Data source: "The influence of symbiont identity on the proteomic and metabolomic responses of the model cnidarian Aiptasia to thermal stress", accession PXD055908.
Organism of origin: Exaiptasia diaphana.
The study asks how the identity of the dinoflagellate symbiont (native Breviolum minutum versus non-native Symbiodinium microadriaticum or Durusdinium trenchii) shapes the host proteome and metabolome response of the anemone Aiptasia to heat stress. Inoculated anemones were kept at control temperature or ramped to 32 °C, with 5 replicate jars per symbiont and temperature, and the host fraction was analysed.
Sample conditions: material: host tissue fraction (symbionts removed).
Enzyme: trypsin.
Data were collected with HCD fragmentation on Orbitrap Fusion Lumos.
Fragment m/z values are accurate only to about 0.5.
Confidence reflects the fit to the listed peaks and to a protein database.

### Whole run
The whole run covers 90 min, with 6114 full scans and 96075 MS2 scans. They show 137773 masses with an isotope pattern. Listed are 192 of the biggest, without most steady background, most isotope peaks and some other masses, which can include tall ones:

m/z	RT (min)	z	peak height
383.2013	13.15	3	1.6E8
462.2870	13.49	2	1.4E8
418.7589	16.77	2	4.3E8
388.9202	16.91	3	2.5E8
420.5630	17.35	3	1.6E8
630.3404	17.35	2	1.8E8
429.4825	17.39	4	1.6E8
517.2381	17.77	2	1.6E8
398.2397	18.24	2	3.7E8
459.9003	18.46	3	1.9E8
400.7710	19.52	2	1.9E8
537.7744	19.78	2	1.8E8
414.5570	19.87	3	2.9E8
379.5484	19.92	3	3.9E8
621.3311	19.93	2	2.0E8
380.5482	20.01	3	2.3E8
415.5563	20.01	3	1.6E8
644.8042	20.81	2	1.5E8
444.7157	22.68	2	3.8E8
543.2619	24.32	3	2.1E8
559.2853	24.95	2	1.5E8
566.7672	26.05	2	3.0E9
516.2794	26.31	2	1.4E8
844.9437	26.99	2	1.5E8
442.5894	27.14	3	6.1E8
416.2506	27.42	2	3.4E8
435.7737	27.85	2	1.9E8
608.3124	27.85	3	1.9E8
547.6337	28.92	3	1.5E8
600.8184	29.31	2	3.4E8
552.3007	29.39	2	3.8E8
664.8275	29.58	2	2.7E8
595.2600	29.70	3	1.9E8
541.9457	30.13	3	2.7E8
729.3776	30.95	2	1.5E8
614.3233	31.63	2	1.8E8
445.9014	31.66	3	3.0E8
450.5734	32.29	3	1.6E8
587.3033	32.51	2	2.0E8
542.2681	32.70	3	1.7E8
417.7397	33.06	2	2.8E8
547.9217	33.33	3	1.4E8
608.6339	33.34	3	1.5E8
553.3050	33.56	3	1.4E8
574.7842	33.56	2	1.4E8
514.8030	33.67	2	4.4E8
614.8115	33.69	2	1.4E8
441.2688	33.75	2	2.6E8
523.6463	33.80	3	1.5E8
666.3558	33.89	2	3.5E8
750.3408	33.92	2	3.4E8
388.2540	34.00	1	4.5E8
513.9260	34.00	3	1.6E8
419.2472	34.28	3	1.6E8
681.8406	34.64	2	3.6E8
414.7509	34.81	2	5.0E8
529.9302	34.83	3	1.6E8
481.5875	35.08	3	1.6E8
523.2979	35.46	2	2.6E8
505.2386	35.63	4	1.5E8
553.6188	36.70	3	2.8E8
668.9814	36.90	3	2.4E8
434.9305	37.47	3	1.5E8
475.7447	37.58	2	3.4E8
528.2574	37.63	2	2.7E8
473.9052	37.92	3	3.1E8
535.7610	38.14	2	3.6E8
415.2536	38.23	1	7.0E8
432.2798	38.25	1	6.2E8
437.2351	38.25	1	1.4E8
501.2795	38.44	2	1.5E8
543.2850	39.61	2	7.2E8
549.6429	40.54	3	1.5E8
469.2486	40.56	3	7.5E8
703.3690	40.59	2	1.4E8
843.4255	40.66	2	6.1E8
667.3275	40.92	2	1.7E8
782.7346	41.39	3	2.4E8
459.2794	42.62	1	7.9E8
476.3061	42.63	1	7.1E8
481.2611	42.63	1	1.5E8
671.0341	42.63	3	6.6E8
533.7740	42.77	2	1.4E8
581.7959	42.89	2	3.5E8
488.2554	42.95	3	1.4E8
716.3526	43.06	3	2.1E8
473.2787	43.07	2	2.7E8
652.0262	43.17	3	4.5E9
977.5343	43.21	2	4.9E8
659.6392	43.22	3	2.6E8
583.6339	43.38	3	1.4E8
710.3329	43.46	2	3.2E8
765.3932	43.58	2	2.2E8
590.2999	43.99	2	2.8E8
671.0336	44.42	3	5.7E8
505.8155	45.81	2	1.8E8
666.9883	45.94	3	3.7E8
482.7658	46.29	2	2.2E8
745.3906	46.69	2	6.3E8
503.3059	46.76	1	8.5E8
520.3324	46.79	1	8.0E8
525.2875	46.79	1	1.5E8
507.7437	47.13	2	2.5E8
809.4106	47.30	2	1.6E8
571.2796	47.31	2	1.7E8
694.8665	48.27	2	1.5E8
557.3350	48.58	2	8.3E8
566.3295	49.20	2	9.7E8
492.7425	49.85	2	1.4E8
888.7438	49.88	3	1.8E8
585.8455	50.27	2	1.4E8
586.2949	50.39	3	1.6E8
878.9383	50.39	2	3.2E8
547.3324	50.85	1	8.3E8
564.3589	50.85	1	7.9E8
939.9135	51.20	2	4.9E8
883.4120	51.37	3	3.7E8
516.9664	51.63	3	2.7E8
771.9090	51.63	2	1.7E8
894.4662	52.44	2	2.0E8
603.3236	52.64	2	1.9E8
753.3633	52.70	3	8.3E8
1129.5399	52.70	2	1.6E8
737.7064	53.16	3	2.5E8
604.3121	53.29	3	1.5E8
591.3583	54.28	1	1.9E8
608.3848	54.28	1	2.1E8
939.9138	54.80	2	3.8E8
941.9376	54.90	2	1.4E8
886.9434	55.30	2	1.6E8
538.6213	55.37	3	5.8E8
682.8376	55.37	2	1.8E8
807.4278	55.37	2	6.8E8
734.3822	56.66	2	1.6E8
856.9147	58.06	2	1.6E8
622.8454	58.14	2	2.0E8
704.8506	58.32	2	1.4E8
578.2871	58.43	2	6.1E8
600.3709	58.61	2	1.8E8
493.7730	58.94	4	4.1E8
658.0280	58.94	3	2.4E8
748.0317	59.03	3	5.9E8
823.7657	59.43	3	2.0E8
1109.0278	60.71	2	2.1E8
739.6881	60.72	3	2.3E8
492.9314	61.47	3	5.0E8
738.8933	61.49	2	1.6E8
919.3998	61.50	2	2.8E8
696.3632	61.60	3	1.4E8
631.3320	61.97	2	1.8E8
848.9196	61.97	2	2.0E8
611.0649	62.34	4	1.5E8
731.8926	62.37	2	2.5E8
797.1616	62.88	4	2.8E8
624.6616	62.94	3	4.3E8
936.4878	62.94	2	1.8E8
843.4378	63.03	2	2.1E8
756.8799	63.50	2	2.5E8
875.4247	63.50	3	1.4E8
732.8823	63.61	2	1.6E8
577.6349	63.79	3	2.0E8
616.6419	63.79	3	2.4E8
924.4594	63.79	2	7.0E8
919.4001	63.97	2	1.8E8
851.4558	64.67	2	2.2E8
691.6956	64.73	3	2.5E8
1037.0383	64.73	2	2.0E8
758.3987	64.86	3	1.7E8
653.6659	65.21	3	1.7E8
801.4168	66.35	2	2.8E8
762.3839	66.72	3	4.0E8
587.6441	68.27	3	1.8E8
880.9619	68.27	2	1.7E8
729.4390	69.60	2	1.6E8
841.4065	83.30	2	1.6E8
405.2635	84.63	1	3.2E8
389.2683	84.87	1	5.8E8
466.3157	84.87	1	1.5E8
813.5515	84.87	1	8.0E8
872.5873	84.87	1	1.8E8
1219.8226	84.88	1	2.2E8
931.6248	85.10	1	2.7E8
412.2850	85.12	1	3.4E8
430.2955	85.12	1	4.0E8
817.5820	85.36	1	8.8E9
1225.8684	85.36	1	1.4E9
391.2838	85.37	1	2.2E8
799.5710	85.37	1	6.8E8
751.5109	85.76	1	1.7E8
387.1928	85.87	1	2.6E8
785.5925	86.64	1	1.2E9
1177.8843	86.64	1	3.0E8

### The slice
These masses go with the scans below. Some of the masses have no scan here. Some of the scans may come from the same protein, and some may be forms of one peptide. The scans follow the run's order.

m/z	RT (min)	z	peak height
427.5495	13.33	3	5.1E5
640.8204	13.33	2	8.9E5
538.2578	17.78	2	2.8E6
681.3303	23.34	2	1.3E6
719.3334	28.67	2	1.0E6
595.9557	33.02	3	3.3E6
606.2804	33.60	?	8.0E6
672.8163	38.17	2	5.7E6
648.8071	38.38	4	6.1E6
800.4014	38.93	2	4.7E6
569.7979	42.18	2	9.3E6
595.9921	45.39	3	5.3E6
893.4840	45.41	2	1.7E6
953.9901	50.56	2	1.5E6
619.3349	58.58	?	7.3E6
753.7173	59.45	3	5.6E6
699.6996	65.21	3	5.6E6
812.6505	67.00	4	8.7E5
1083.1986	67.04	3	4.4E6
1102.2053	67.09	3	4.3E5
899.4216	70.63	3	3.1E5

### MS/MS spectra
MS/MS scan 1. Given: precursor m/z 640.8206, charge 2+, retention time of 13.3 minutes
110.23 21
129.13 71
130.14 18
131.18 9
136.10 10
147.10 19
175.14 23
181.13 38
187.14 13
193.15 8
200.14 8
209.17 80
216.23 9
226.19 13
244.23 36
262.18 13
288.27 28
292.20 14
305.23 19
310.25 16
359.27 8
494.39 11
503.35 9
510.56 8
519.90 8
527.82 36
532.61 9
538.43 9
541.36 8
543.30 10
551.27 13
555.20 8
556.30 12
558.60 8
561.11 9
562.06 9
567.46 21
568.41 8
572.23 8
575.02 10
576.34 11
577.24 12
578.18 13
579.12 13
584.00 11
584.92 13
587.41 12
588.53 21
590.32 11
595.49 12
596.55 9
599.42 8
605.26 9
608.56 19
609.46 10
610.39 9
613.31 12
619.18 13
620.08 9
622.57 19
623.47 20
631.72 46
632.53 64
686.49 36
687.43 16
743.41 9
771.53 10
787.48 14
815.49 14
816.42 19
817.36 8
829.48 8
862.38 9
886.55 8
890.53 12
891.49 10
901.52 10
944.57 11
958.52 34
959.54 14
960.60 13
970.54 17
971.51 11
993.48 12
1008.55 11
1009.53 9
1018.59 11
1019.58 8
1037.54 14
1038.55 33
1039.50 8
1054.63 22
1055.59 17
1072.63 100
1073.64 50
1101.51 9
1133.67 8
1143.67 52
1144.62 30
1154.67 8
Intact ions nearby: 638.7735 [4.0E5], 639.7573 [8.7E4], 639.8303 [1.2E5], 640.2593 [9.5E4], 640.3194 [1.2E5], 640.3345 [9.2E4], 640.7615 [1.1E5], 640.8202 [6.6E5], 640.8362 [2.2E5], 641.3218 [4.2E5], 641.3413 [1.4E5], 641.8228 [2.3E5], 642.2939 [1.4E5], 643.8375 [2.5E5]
Peak assignments: 175.14 y1 +R; 288.27 y2 +L; 686.49 y6; 787.48 y7 +T; 901.52 y8 +N; 958.52 y9 +G; 1072.63 y10 +N; 1143.67 y11 +A; 209.17 b2 +HA; 494.39 b5 +NGN; 993.48 b10; 1054.63 y10-H2O; 305.23 b3-H2O; 577.24 b6-H2O; 181.13 a2; 631.72 precursor-H2O++; 687.43 y6 iso1; 959.54 y9 iso1; 1073.64 y10 iso1; 1144.62 y11 iso1
Interpretation: HANGNTPTAELR (firm)
Source protein: Succinate dehydrogenase [ubiquinone] flavoprotein subunit, mitochondrial (A0A913WVK5)

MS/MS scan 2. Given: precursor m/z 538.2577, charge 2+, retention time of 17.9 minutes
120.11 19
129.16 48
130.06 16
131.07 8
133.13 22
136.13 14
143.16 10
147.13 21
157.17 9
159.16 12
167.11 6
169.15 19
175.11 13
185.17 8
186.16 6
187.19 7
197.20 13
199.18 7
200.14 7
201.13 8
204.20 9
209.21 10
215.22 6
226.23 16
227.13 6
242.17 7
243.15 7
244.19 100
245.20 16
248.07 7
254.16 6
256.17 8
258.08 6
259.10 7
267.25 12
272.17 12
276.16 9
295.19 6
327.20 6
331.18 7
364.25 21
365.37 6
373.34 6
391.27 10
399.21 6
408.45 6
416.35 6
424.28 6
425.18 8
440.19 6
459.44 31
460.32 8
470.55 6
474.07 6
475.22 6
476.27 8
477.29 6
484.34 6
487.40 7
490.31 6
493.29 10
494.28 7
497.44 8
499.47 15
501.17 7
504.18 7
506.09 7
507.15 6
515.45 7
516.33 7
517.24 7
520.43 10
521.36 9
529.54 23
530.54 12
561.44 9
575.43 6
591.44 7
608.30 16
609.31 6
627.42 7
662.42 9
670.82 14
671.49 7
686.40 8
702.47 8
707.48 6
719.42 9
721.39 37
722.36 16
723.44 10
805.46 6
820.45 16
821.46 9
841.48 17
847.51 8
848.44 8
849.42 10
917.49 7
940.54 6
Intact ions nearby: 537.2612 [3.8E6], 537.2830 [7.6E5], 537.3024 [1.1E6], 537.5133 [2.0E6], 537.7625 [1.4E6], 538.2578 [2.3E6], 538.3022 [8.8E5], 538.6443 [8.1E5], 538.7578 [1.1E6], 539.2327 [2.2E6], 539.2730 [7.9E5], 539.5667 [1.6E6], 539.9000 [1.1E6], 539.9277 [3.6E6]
Peak assignments: 147.13 y1 +K; 364.25 y3 +GC[Carbamidomethyl]; 493.29 y4 +E; 608.30 y5 +D; 721.39 y6 +L; 820.45 y7 +V; 917.49 y8 +P; 459.44 y8++; 159.16 b2 +TG; 256.17 b3 +P; 129.16 y1-H2O; 476.27 y4-NH3; 327.20 a4; 529.54 precursor-H2O++; 365.37 y3 iso1; 609.31 y5 iso1; 722.36 y6 iso1; 821.46 y7 iso1
Interpretation: TGPVLDEGC[Carbamidomethyl]K (firm)
Source protein: Succinate dehydrogenase [ubiquinone] flavoprotein subunit, mitochondrial (A0A913WVK5)

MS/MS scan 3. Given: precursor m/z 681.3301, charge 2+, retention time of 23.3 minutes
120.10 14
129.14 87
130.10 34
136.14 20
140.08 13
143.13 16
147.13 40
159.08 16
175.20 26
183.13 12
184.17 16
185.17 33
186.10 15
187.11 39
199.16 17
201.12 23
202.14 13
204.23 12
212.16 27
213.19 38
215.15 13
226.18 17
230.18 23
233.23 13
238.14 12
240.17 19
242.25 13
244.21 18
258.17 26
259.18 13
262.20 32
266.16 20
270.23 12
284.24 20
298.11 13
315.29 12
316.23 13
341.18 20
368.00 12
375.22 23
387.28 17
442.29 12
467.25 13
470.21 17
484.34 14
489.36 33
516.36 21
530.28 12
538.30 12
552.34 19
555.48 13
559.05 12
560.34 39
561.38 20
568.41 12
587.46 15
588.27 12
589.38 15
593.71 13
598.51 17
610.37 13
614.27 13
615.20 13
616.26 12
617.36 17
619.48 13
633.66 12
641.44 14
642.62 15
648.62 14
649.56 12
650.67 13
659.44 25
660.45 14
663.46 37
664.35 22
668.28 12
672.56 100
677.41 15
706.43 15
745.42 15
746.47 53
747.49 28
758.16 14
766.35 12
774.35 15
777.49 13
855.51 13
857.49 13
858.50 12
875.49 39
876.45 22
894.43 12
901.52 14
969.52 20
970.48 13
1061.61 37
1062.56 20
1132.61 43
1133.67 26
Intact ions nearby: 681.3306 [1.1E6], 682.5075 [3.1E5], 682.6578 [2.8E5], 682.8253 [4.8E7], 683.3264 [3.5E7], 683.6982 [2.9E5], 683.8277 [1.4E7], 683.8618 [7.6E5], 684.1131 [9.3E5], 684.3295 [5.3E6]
Peak assignments: 147.13 y1 +K; 262.20 y2 +D; 375.22 y3 +L; 489.36 y4 +N; 560.34 y5 +A; 659.44 y6 +V; 746.47 y7 +S; 875.49 y8 +E; 1061.61 y10 +GE; 1132.61 y11 +A; 617.36 y12++ +T; 230.18 b2 +QT; 129.14 y1-H2O; 244.21 y2-H2O; 641.44 y6-H2O; 857.49 y8-H2O; 212.16 b2-H2O; 213.19 b2-NH3; 284.24 b3-NH3; 341.18 b4-NH3; 470.21 b5-NH3; 969.52 b10-H2O; 672.56 precursor-H2O++; 660.45 y6 iso1; 747.49 y7 iso1; 876.45 y8 iso1; 1062.56 y10 iso1; 1133.67 y11 iso1
Interpretation: QTAGEESVANLDK (firm)
Source protein: Succinate dehydrogenase [ubiquinone] flavoprotein subunit, mitochondrial (A0A913WVK5)

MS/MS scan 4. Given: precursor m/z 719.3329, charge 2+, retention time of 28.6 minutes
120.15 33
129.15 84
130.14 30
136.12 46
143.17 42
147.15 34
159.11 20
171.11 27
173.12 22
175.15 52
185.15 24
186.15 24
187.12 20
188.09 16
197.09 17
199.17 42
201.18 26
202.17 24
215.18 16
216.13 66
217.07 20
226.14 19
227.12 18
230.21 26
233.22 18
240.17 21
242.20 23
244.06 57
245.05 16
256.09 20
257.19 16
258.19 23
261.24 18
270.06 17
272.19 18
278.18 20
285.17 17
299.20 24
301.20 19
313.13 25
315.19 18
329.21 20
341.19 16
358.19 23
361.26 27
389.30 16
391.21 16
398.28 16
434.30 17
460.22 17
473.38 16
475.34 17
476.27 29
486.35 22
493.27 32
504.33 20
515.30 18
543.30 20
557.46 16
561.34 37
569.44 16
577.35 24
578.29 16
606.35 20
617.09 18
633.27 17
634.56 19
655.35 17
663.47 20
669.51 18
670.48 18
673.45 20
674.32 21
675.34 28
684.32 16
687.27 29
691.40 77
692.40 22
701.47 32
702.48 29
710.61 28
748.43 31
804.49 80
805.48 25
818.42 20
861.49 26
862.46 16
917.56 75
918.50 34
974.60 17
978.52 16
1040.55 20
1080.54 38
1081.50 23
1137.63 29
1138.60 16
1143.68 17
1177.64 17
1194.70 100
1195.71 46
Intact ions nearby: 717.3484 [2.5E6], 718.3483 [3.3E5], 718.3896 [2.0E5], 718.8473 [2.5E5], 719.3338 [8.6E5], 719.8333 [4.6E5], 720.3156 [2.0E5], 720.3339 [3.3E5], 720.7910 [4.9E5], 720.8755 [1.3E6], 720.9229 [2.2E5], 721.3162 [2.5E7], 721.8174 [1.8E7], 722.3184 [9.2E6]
Peak assignments: 175.15 y1 +R; 361.26 y3 +GE; 577.35 y5 +SE; 691.40 y6 +N; 804.49 y7 +I; 917.56 y8 +L; 1080.54 y9 +Y; 1137.63 y10 +G; 569.44 y10++; 1194.70 y11 +G; 244.06 b2 +[Carbamidomethyl]-GE; 301.20 b3 +G; 358.19 b4 +G; 861.49 b8; 674.32 y6-NH3; 1177.64 y11-NH3; 226.14 b2-H2O; 216.13 a2; 493.27 a5; 710.61 precursor-H2O++; 136.12 Imm-Y; 692.40 y6 iso1; 805.48 y7 iso1; 862.46 b8 iso1; 918.50 y8 iso1; 1081.50 y9 iso1; 1138.60 y10 iso1; 1195.71 y11 iso1
Interpretation: [Carbamidomethyl]-GEGGYLINSEGER (tentative); alternatively GE[Carbamidomethyl]GGYLINSEGER (speculative)
The peaks do not settle the modification site.
Source protein: Succinate dehydrogenase [ubiquinone] flavoprotein subunit, mitochondrial (A0A913WVK5), if the peptide is right

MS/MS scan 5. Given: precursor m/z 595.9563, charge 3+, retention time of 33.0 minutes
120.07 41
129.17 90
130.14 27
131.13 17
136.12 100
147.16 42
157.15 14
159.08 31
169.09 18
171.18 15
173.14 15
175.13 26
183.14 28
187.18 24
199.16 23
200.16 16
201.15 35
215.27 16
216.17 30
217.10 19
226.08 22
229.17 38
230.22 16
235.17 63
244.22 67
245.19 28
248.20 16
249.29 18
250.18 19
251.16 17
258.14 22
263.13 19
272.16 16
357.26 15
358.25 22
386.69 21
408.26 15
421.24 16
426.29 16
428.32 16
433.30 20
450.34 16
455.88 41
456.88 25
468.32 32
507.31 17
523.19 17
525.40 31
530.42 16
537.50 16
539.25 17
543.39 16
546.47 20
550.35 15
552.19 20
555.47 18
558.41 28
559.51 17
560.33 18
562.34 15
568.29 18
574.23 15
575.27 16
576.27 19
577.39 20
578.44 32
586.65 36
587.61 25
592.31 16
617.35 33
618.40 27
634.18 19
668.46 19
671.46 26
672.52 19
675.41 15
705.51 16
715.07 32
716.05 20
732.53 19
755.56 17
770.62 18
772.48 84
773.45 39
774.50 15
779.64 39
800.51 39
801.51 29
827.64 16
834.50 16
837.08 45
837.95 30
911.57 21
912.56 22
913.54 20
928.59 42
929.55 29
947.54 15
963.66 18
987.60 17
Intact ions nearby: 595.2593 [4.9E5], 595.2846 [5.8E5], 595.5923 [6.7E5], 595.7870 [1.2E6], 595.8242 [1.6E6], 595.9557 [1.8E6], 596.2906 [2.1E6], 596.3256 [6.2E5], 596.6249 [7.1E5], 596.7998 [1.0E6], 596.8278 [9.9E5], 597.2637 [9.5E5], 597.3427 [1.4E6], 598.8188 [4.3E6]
Peak assignments: 147.16 y1 +K; 248.20 y2 +T; 433.30 y4 +GQ; 562.34 y5 +E; 675.41 y6 +L; 772.48 y7 +P; 386.69 y7++; 987.60 y9 +SK; 715.07 y12++ +YDY; 779.64 y13++ +E; 837.08 y14++ +D; 229.17 b2 +LD; 358.25 b3 +E; 129.17 y1-H2O; 201.15 a2; 136.12 Imm-Y; 773.45 y7 iso1
Interpretation: LDEYDYSKPLEGQTK (firm)
Source protein: Succinate dehydrogenase [ubiquinone] flavoprotein subunit, mitochondrial (A0A913WVK5)

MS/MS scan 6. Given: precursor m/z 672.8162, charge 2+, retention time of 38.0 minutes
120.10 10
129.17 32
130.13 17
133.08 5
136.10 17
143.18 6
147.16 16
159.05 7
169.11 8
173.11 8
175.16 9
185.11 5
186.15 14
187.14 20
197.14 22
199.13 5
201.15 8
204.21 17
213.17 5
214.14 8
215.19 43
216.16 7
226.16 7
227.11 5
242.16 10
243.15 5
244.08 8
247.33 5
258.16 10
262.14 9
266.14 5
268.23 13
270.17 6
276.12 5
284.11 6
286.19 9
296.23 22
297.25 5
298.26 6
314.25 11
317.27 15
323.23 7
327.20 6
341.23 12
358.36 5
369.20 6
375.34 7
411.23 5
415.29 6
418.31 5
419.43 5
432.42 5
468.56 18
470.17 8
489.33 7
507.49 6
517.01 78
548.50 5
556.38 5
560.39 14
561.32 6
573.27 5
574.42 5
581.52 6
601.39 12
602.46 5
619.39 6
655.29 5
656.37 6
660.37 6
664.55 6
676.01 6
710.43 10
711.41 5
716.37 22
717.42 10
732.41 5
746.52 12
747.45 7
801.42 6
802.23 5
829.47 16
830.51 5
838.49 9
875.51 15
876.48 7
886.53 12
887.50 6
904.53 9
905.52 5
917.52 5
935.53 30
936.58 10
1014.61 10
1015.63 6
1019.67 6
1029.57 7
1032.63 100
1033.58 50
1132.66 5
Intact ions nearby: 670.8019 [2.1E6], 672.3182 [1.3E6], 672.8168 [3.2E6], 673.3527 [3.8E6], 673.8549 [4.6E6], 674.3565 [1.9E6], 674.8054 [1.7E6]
Relative to scan 3, the neutral mass is about 17.03 Da lighter. The peaks in common include scan 3's y1, y2, y3, y4, y5, y7, y8 and y11. Shifted by that mass: scan 3's b2 to 213.17.
Peak assignments: 147.16 y1 +K; 262.14 y2 +D; 375.34 y3 +L; 489.33 y4 +N; 560.39 y5 +A; 746.52 y7 +SV; 875.51 y8 +E; 1132.66 y11 +AGE; 213.17 b2 +[Gln->pyro-Glu]-QT; 284.11 b3 +A; 341.23 b4 +G; 470.17 b5 +E; 129.17 y1-H2O; 358.36 y3-NH3; 266.14 b3-H2O; 323.23 b4-H2O; 838.49 b9-H2O; 185.11 a2; 561.32 y5 iso1; 747.45 y7 iso1; 876.48 y8 iso1
Interpretation: [Gln->pyro-Glu]-QTAGEESVANLDK (good)
Source protein: Succinate dehydrogenase [ubiquinone] flavoprotein subunit, mitochondrial (A0A913WVK5)

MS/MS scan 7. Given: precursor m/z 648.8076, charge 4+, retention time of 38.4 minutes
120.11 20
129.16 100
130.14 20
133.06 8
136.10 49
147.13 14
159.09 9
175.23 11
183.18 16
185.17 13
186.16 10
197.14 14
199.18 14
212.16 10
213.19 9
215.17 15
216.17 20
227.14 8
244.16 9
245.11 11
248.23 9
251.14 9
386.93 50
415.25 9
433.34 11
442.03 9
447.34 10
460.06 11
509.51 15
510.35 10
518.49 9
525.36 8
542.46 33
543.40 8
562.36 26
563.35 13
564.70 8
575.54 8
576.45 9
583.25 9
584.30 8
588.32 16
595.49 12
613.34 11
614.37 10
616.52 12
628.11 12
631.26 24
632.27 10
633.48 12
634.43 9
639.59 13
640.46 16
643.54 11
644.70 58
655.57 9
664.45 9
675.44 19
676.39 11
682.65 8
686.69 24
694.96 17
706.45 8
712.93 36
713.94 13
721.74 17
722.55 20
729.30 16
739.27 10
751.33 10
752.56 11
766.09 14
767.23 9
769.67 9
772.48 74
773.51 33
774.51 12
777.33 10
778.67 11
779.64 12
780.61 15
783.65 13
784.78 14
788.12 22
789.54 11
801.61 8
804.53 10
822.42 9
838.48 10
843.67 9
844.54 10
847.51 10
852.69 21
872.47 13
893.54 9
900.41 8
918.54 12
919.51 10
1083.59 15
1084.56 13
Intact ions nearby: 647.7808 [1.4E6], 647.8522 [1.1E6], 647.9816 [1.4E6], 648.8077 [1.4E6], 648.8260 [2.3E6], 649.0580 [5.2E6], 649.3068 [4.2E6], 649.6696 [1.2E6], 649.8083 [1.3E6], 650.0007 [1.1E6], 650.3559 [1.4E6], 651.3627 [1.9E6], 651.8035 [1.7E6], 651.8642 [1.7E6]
Relative to scan 5, the neutral mass is about 806.35 Da heavier. Shared peaks include that scan's y1, y2, y4, y5, y6, y7, y7++ and y13++.
Peak assignments: 147.13 y1 +K; 248.23 y2 +T; 433.34 y4 +GQ; 562.36 y5 +E; 675.44 y6 +L; 772.48 y7 +P; 386.93 y7++; 900.41 y8 +K; 779.64 y13++; 893.54 y15++ +LD; 245.11 b2 +ED; 664.45 b10++; 129.16 y1-H2O; 227.14 b2-H2O; 712.93 b11-H2O++; 644.70 precursor-H2O++++; 136.10 Imm-Y; 563.35 y5 iso1; 676.39 y6 iso1; 773.51 y7 iso1
Interpretation: EDYKDRLDEYDYSKPLEGQTK (firm)
Source protein: Succinate dehydrogenase [ubiquinone] flavoprotein subunit, mitochondrial (A0A913WVK5)

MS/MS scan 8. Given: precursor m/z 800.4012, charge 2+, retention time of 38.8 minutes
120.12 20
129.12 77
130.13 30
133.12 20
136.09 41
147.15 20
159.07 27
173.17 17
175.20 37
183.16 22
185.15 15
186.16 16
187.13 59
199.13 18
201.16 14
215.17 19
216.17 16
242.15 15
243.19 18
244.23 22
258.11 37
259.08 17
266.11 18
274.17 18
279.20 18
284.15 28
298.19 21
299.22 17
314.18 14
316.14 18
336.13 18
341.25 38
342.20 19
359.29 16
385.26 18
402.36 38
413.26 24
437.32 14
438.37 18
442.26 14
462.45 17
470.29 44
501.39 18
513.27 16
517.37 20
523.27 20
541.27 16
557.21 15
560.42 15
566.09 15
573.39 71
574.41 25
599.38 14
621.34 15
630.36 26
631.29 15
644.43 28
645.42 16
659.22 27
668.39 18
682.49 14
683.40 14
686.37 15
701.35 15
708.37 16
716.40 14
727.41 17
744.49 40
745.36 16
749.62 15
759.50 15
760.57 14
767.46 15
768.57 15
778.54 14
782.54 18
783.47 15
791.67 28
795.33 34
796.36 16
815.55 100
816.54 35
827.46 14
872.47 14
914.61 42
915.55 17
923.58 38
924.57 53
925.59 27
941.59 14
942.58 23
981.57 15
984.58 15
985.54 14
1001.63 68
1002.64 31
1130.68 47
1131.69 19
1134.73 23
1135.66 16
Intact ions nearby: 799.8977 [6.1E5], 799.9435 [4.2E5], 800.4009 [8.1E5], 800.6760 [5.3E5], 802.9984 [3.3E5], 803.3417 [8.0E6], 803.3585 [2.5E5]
Compared with scan 6, this peptide measures about 255.17 Da heavier. Recurring here: that scan's b3, b4 and b5. Moved by the same mass: scan 6's y1 to 402.36 (y3 here), y2 to 517.37 (y4 here), y4 to 744.49 (y6 here), y5 to 815.55 (y7 here), y7 to 1001.63 (y9 here).
Peak assignments: 175.20 y1 +R; 274.17 y2 +V; 402.36 y3 +K; 517.37 y4 +D; 744.49 y6 +NL; 815.55 y7 +A; 914.61 y8 +V; 1001.63 y9 +S; 501.39 y9++; 1130.68 y10 +E; 566.09 y10++; 284.15 b3 +[Gln->pyro-Glu]-QTA; 341.25 b4 +G; 470.29 b5 +E; 599.38 b6 +E; 686.37 b7 +S; 984.58 y9-NH3; 266.11 b3-H2O; 185.15 a2; 442.26 a5; 630.36 y5 or y11++; 791.67 precursor-H2O++; 745.36 y6 iso1; 816.54 y7 iso1; 915.55 y8 iso1; 1002.64 y9 iso1; 1131.69 y10 iso1
Interpretation: [Gln->pyro-Glu]-QTAGEESVANLDKVR (firm)
Source protein: Succinate dehydrogenase [ubiquinone] flavoprotein subunit, mitochondrial (A0A913WVK5)

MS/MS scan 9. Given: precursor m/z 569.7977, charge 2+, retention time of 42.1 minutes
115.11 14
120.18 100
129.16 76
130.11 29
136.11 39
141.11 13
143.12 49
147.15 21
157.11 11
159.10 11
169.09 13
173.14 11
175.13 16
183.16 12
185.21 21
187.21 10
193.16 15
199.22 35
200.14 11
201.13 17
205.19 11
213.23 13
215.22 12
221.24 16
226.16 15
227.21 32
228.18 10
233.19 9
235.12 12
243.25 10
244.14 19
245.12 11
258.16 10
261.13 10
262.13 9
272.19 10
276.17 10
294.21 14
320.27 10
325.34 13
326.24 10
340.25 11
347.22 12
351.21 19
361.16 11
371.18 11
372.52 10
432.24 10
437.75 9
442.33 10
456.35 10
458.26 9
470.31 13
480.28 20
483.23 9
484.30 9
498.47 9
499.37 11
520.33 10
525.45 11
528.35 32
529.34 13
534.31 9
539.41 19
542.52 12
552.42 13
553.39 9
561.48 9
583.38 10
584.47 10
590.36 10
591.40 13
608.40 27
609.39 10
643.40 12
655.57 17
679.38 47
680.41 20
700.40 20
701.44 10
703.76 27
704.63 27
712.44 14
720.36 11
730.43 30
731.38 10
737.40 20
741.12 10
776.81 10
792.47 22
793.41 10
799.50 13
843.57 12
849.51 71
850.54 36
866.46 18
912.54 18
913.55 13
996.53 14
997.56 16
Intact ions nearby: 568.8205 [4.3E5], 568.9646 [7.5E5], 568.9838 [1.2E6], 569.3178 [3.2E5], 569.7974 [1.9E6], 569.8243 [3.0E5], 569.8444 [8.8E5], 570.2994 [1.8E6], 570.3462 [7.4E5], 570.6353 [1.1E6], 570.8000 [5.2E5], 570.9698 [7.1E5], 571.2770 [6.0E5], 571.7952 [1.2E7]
Peak assignments: 147.15 y1 +K; 294.21 y2 +F; 351.21 y3 +G; 480.28 y4 +E; 608.40 y5 +Q; 679.38 y6 +A; 792.47 y7 +L; 849.51 y8 +G; 996.53 y9 +F; 143.12 b2 +AA; 347.22 b4 +FG; 129.16 y1-H2O; 276.17 y2-H2O; 590.36 y5-H2O; 272.19 b3-H2O; 115.11 a2; 120.18 Imm-F; 609.39 y5 iso1; 680.41 y6 iso1; 793.41 y7 iso1; 850.54 y8 iso1
Interpretation: AAFGLAQEGFK (firm)
Source protein: Succinate dehydrogenase [ubiquinone] flavoprotein subunit, mitochondrial (A0A913WVK5)

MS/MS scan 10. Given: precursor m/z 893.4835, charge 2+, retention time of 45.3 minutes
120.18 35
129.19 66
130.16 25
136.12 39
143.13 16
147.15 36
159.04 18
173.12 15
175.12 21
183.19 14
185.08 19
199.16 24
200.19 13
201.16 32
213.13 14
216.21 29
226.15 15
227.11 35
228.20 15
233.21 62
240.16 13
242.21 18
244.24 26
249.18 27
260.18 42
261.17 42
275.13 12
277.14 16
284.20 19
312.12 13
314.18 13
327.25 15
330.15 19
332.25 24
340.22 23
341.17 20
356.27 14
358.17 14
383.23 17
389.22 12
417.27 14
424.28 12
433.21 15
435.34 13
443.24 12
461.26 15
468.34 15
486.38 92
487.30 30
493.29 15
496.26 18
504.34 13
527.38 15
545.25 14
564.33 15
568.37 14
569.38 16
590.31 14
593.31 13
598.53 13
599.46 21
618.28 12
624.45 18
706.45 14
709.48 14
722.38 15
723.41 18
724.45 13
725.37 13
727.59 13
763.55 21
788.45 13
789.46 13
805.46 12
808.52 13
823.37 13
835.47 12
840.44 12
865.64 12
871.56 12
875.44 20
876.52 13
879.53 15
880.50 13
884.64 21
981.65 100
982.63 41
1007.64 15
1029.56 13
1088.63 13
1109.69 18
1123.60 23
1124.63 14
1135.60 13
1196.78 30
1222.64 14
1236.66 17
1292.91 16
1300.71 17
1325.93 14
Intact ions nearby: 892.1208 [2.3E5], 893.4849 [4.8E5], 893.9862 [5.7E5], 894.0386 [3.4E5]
Peak assignments: 147.15 y1 +K; 260.18 y2 +L; 389.22 y3 +E; 486.38 y4 +P; 599.46 y5 +L; 981.65 y9; 1109.69 y10 +K; 1196.78 y11 +S; 1325.93 y12 +E; 763.55 y14++ +AE; 261.17 b2 +FI; 332.25 b3 +A; 461.26 b4 +E; 590.31 b5 +E; 805.46 b7 +SK; 1088.63 b10 +PGE; 1300.71 b12 +VL; 129.19 y1-H2O; 242.21 y2-H2O; 468.34 y4-H2O; 314.18 b3-H2O; 788.45 b7-NH3; 233.21 a2; 487.30 y4 iso1; 982.63 y9 iso1
Interpretation: FIAEESKPGEVLPELK (firm)
Source protein: Succinate dehydrogenase [ubiquinone] flavoprotein subunit, mitochondrial (A0A913WVK5)

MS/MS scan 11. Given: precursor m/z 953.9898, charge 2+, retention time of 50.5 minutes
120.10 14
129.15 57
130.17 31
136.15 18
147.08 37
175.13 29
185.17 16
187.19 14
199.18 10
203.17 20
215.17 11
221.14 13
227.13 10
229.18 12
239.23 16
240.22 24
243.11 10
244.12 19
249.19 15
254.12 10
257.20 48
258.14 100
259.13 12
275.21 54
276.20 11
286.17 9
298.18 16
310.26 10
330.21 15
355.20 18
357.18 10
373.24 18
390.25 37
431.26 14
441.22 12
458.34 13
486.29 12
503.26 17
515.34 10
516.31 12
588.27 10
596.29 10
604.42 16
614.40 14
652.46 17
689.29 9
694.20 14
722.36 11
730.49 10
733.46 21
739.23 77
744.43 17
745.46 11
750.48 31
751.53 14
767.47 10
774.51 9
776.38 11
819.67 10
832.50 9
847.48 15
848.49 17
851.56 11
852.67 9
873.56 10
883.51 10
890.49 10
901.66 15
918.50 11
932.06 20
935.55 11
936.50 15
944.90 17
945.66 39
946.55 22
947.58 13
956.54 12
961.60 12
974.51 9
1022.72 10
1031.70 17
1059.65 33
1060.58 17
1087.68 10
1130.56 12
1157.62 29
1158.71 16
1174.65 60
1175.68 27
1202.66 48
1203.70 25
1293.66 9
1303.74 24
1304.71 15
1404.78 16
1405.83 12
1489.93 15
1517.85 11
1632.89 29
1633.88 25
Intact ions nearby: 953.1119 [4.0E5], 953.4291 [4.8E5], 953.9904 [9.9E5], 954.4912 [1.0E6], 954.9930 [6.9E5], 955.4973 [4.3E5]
Peak assignments: 147.08 y1 +K; 275.21 y2 +Q; 390.25 y3 +D; 503.26 y4 +L; 604.42 y5 +T; 733.46 y6 +E; 848.49 y7 +D; 961.60 y8 +I; 1060.58 y9 +V; 1157.62 y10 +P; 739.23 y12++ +YR; 203.17 b2 +TT; 431.26 b4 +LD; 750.48 b6 +YR; 847.48 b7 +P; 1059.65 b9 +VI; 1174.65 b10 +D; 1303.74 b11 +E; 1404.78 b12 +T; 1517.85 b13 +L; 1632.89 b14 +D; 129.15 y1-H2O; 257.20 y2-H2O; 373.24 y3-NH3; 486.29 y4-NH3; 185.17 b2-H2O; 298.18 b3-H2O; 175.13 a2; 722.36 a6; 944.90 precursor-H2O++; 136.15 Imm-Y; 751.53 b6 iso1; 1158.71 y10 iso1; 1175.68 b10 iso1; 1304.71 b11 iso1; 1405.83 b12 iso1; 1633.88 b14 iso1
Interpretation: TTLDYRPVIDETLDQK (firm)
Source protein: Succinate dehydrogenase [ubiquinone] flavoprotein subunit, mitochondrial (A0A913WVK5)

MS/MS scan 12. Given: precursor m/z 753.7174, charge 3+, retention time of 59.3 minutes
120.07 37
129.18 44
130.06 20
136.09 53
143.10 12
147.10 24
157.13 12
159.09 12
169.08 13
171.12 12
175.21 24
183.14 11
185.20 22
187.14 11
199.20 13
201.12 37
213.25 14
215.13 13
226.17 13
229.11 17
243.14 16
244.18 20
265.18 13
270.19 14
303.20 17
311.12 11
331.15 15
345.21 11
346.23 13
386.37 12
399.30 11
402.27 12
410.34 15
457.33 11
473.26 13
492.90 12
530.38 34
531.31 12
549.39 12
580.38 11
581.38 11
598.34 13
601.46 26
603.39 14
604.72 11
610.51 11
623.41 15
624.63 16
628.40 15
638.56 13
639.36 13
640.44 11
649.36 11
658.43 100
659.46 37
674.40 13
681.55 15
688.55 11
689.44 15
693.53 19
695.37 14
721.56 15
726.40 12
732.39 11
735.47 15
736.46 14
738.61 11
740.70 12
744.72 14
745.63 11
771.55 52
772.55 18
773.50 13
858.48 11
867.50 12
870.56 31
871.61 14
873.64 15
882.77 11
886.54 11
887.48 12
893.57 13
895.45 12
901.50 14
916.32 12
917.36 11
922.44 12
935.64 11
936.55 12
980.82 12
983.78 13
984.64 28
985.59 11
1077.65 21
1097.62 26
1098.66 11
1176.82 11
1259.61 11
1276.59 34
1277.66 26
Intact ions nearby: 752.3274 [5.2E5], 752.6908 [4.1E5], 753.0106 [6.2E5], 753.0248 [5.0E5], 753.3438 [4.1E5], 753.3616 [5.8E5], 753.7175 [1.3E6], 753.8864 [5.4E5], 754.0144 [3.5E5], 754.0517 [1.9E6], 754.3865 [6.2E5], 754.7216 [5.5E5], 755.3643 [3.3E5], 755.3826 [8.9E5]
Peak assignments: 175.21 y1 +R; 345.21 y3 +GL; 473.26 y5 +GA; 530.38 y6 +G; 601.46 y7 +A; 658.43 y8 +G; 771.55 y9 +I; 870.56 y10 +V; 935.64 y19++; 603.39 b10++; 1276.59 b11 +A; 695.37 b12++ +I; 922.44 b18++; 157.13 y1-H2O; 399.30 y4-NH3; 265.18 a2; 136.09 Imm-Y; 531.31 y6 iso1; 659.46 y8 iso1; 772.55 y9 iso1; 871.61 y10 iso1; 1277.66 b11 iso1
Interpretation: EYPVVDHSYDAIVIGAGGAGLR (firm)
Source protein: Succinate dehydrogenase [ubiquinone] flavoprotein subunit, mitochondrial (A0A913WVK5)

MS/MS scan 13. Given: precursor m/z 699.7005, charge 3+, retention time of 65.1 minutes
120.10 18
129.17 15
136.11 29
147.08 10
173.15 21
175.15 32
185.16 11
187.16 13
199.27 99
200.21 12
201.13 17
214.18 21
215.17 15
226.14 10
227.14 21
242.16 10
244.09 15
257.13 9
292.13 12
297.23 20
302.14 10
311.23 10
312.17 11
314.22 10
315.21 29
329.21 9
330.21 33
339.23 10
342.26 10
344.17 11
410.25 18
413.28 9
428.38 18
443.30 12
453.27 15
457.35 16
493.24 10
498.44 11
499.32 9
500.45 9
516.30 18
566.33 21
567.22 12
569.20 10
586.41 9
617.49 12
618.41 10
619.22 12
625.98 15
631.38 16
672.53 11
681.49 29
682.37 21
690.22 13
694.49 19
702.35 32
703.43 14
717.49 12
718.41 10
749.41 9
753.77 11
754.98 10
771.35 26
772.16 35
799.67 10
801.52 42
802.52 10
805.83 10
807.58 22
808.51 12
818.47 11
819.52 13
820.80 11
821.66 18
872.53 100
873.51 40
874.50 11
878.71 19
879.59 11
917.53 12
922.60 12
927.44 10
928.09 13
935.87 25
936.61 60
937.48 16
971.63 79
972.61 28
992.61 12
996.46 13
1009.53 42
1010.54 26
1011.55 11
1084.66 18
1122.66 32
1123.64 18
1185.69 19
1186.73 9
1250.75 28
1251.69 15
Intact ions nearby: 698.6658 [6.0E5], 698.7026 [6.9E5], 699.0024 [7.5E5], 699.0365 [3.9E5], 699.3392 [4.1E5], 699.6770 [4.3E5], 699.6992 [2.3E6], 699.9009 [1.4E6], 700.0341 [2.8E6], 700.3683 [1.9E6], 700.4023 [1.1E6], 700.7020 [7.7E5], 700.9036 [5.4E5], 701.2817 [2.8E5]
Peak assignments: 175.15 y1 +R; 453.27 y3 +YD; 566.33 y4 +L; 694.49 y5 +K; 807.58 y6 +L; 922.60 y7 +D; 1009.53 y8 +S; 1122.66 y9 +L; 1250.75 y10 +Q; 625.98 y10++; 771.35 y12++ +YQ; 878.71 y14++ +DV; 992.61 y16++ +ID; 342.26 b3 +LID; 457.35 b4 +D; 702.35 b12++; 199.27 a2; 314.22 a3; 227.14 b2 or y3++; 136.11 Imm-Y; 808.51 y6 iso1; 1010.54 y8 iso1; 1123.64 y9 iso1; 1251.69 y10 iso1
Interpretation: LIDDVYQQLSDLKLYDR (firm)
Source protein: Succinate dehydrogenase [ubiquinone] flavoprotein subunit, mitochondrial (A0A913WVK5)

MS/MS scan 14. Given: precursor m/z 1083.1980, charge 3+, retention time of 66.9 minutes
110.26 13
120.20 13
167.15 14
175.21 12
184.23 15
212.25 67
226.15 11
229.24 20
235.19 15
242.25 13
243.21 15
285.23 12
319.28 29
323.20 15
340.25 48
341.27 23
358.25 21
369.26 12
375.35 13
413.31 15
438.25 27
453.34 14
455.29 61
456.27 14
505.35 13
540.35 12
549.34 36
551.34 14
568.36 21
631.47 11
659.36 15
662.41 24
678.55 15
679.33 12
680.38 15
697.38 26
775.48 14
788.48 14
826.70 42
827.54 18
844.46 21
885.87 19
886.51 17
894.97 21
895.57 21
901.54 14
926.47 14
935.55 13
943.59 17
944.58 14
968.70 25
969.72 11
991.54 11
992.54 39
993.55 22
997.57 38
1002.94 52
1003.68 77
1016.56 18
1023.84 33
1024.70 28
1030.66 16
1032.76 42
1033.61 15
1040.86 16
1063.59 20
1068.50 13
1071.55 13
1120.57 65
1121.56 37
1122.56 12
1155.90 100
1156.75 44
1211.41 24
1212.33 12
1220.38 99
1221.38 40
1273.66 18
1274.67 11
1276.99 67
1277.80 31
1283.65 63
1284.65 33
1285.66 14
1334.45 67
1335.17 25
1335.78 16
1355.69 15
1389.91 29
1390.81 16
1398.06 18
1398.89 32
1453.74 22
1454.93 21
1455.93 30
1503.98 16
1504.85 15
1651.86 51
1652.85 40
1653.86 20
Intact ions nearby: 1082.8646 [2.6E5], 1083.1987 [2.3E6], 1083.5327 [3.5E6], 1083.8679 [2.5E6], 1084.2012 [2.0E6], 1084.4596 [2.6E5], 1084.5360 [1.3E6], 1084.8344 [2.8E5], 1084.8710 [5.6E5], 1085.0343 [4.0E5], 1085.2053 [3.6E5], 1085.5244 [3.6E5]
Peak assignments: 175.21 y1 +R; 319.28 y3 +GS; 549.34 y5 +TE; 662.41 y6 +I; 775.48 y7 +L; 935.55 y8 +C[Carbamidomethyl]; 992.54 y9 +G; 1063.59 y10 +A; 1120.57 y11 +G; 1283.65 y12 +Y; 1453.74 y14 +GI; 1651.86 y16 +PT; 826.70 y16++; 894.97 y17++ +H; 968.70 y18++ +F; 1032.76 y19++ +Q; 1155.90 y21++ +FV; 1220.38 y22++ +E; 1276.99 y23++ +L; 1334.45 y24++ +D; 1503.98 y27++ +PNQ; 1002.94 y27+++; 1040.86 y28+++ +L; 242.25 b3 +AGL; 453.34 b5 +PN; 926.47 b17++; 1068.50 b10-NH3; 120.20 Imm-F; 993.55 y9 iso1; 1121.56 y11 iso1; 1284.65 y12 iso1; 1454.93 y14 iso1; 1652.85 y16 iso1
Interpretation: AGLPNQDLEFVQFHPTGIYGAGC[Carbamidomethyl]LITEGSR (firm)
Source protein: Succinate dehydrogenase [ubiquinone] flavoprotein subunit, mitochondrial (A0A913WVK5)

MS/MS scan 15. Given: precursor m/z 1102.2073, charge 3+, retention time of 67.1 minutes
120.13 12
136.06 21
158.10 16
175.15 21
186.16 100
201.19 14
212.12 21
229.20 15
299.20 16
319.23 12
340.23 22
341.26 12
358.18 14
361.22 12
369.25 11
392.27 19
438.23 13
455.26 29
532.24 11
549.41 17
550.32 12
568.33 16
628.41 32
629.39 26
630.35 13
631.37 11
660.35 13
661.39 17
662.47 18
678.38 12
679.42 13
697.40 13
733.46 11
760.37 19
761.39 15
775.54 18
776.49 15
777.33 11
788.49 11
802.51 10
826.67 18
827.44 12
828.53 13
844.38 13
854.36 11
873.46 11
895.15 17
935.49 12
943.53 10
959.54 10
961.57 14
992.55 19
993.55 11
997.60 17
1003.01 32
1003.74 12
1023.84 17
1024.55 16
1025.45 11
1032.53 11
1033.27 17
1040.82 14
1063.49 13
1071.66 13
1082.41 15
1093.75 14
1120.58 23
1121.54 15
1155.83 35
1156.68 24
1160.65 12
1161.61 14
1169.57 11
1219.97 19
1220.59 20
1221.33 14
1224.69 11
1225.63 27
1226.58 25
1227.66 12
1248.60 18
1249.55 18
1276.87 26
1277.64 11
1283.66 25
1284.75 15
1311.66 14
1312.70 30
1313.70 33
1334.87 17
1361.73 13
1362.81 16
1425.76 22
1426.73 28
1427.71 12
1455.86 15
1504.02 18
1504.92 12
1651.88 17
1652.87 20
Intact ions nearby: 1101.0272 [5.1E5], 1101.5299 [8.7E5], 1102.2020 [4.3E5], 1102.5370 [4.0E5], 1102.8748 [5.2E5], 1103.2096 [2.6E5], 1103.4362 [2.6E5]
Compared with scan 14, the neutral mass is about 57.03 Da heavier. Shared peaks include scan 14's y12, y16, y16++, y17++, y19++, y21++, y23++ and y27++. Moved by the same mass: scan 14's b3 to 299.20.
Peak assignments: 175.15 y1 +R; 319.23 y3 +GS; 549.41 y5 +TE; 662.47 y6 +I; 775.54 y7 +L; 935.49 y8 +C[Carbamidomethyl]; 992.55 y9 +G; 1063.49 y10 +A; 1120.58 y11 +G; 1283.66 y12 +Y; 1651.88 y16; 826.67 y16++; 895.15 y17++ +H; 1032.53 y19++ +QF; 1082.41 y20++ +V; 1155.83 y21++ +F; 1276.87 y23++ +LE; 1504.02 y27++; 186.16 b2 +[Carbamidomethyl]-AG; 299.20 b3 +L; 158.10 a2 or y1-NH3; 532.24 y5-NH3 or y10++; 120.13 Imm-F; 136.06 Imm-Y; 993.55 y9 iso1; 1284.75 y12 iso1; 1652.87 y16 iso1
Interpretation: [Carbamidomethyl]-AGLPNQDLEFVQFHPTGIYGAGC[Carbamidomethyl]LITEGSR (fair)
Source protein: Succinate dehydrogenase [ubiquinone] flavoprotein subunit, mitochondrial (A0A913WVK5), if the peptide is right

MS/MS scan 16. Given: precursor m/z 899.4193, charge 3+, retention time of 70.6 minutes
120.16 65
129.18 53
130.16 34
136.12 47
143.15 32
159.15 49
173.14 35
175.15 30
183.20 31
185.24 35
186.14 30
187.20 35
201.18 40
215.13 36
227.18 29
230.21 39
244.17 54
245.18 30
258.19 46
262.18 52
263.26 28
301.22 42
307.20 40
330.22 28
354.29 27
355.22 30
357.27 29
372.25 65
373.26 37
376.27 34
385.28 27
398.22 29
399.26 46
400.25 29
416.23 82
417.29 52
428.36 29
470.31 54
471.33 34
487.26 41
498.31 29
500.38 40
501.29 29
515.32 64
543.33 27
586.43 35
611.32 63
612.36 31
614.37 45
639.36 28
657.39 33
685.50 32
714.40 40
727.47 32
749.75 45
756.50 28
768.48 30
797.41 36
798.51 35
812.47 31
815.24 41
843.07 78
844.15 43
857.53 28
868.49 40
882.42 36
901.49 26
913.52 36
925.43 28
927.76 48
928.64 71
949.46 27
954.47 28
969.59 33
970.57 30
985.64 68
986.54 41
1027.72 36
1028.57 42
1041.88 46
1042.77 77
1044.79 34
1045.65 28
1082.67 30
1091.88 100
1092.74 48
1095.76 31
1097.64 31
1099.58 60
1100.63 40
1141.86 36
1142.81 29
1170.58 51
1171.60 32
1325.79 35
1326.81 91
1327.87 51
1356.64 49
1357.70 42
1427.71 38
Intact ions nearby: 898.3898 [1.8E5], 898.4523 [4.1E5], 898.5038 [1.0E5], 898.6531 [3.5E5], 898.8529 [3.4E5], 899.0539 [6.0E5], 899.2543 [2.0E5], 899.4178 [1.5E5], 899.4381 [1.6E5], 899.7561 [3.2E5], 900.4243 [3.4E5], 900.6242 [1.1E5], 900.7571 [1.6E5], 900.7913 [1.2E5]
Peak assignments: 175.15 y1 +R; 417.29 y4 +GAN; 611.32 y5 +H[Carbamidomethyl]; 797.41 y7 +SV; 868.49 y8 +A; 1028.57 y9 +C[Carbamidomethyl]; 1099.58 y10 +A; 1170.58 y11 +A; 1356.64 y13 +GE; 1427.71 y14 +A; 714.40 y14++; 843.07 y16++ +WA; 985.64 y19++ +DGL; 1091.88 y21++ +VI; 173.14 b2 +DG; 301.22 b3 +Q; 416.23 b4 +D; 515.32 b5 +V; 614.37 b6 +V; 727.47 b7 +I; 398.22 b4-H2O; 498.31 b5-NH3; 399.26 y4-H2O or y7++; 1082.67 y21-H2O++ or y10-NH3; 159.15 Imm-W; 612.36 y5 iso1; 1100.63 y10 iso1; 1171.60 y11 iso1; 1357.70 y13 iso1
Interpretation: DGQDVVIDGLWAAGEAAC[Carbamidomethyl]ASVH[Carbamidomethyl]GANR (fair)
Source protein: Succinate dehydrogenase [ubiquinone] flavoprotein subunit, mitochondrial (A0A913WVK5), if the peptide is right

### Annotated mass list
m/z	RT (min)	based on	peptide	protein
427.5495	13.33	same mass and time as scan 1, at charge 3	HANGNTPTAELR	Succinate dehydrogenase [ubiquinone] flavoprotein subunit, mitochondrial (A0A913WVK5)
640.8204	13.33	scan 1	HANGNTPTAELR	Succinate dehydrogenase [ubiquinone] flavoprotein subunit, mitochondrial (A0A913WVK5)
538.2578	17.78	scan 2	TGPVLDEGC[Carbamidomethyl]K	Succinate dehydrogenase [ubiquinone] flavoprotein subunit, mitochondrial (A0A913WVK5)
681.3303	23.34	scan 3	QTAGEESVANLDK	Succinate dehydrogenase [ubiquinone] flavoprotein subunit, mitochondrial (A0A913WVK5)
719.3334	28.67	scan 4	[Carbamidomethyl]-GEGGYLINSEGER (uncertain)	Succinate dehydrogenase [ubiquinone] flavoprotein subunit, mitochondrial (A0A913WVK5), if the peptide is right
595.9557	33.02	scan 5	LDEYDYSKPLEGQTK	Succinate dehydrogenase [ubiquinone] flavoprotein subunit, mitochondrial (A0A913WVK5)
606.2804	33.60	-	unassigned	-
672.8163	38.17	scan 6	[Gln->pyro-Glu]-QTAGEESVANLDK	Succinate dehydrogenase [ubiquinone] flavoprotein subunit, mitochondrial (A0A913WVK5)
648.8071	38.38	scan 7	EDYKDRLDEYDYSKPLEGQTK	Succinate dehydrogenase [ubiquinone] flavoprotein subunit, mitochondrial (A0A913WVK5)
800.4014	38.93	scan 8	[Gln->pyro-Glu]-QTAGEESVANLDKVR	Succinate dehydrogenase [ubiquinone] flavoprotein subunit, mitochondrial (A0A913WVK5)
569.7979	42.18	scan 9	AAFGLAQEGFK	Succinate dehydrogenase [ubiquinone] flavoprotein subunit, mitochondrial (A0A913WVK5)
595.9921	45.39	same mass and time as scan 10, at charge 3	FIAEESKPGEVLPELK	Succinate dehydrogenase [ubiquinone] flavoprotein subunit, mitochondrial (A0A913WVK5)
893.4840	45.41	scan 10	FIAEESKPGEVLPELK	Succinate dehydrogenase [ubiquinone] flavoprotein subunit, mitochondrial (A0A913WVK5)
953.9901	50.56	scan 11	TTLDYRPVIDETLDQK	Succinate dehydrogenase [ubiquinone] flavoprotein subunit, mitochondrial (A0A913WVK5)
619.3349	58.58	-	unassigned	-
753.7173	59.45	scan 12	EYPVVDHSYDAIVIGAGGAGLR	Succinate dehydrogenase [ubiquinone] flavoprotein subunit, mitochondrial (A0A913WVK5)
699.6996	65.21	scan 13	LIDDVYQQLSDLKLYDR	Succinate dehydrogenase [ubiquinone] flavoprotein subunit, mitochondrial (A0A913WVK5)
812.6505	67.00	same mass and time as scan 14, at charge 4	AGLPNQDLEFVQFHPTGIYGAGC[Carbamidomethyl]LITEGSR	Succinate dehydrogenase [ubiquinone] flavoprotein subunit, mitochondrial (A0A913WVK5)
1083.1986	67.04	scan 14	AGLPNQDLEFVQFHPTGIYGAGC[Carbamidomethyl]LITEGSR	Succinate dehydrogenase [ubiquinone] flavoprotein subunit, mitochondrial (A0A913WVK5)
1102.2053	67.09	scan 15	[Carbamidomethyl]-AGLPNQDLEFVQFHPTGIYGAGC[Carbamidomethyl]LITEGSR (uncertain)	Succinate dehydrogenase [ubiquinone] flavoprotein subunit, mitochondrial (A0A913WVK5), if the peptide is right
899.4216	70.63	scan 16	DGQDVVIDGLWAAGEAAC[Carbamidomethyl]ASVH[Carbamidomethyl]GANR (uncertain)	Succinate dehydrogenase [ubiquinone] flavoprotein subunit, mitochondrial (A0A913WVK5), if the peptide is right

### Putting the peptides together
- Scans 1, 2, 3, 5, 6, 7, 8, 9, 10, 11, 12, 13 and 14: 12 peptides of Succinate dehydrogenase [ubiquinone] flavoprotein subunit, mitochondrial (A0A913WVK5). These scans cover residues 54-86, 283-312, 470-512, 528-554, 595-615 and 637-652 of its 664 residues. Scans 4, 15 and 16 may belong here too.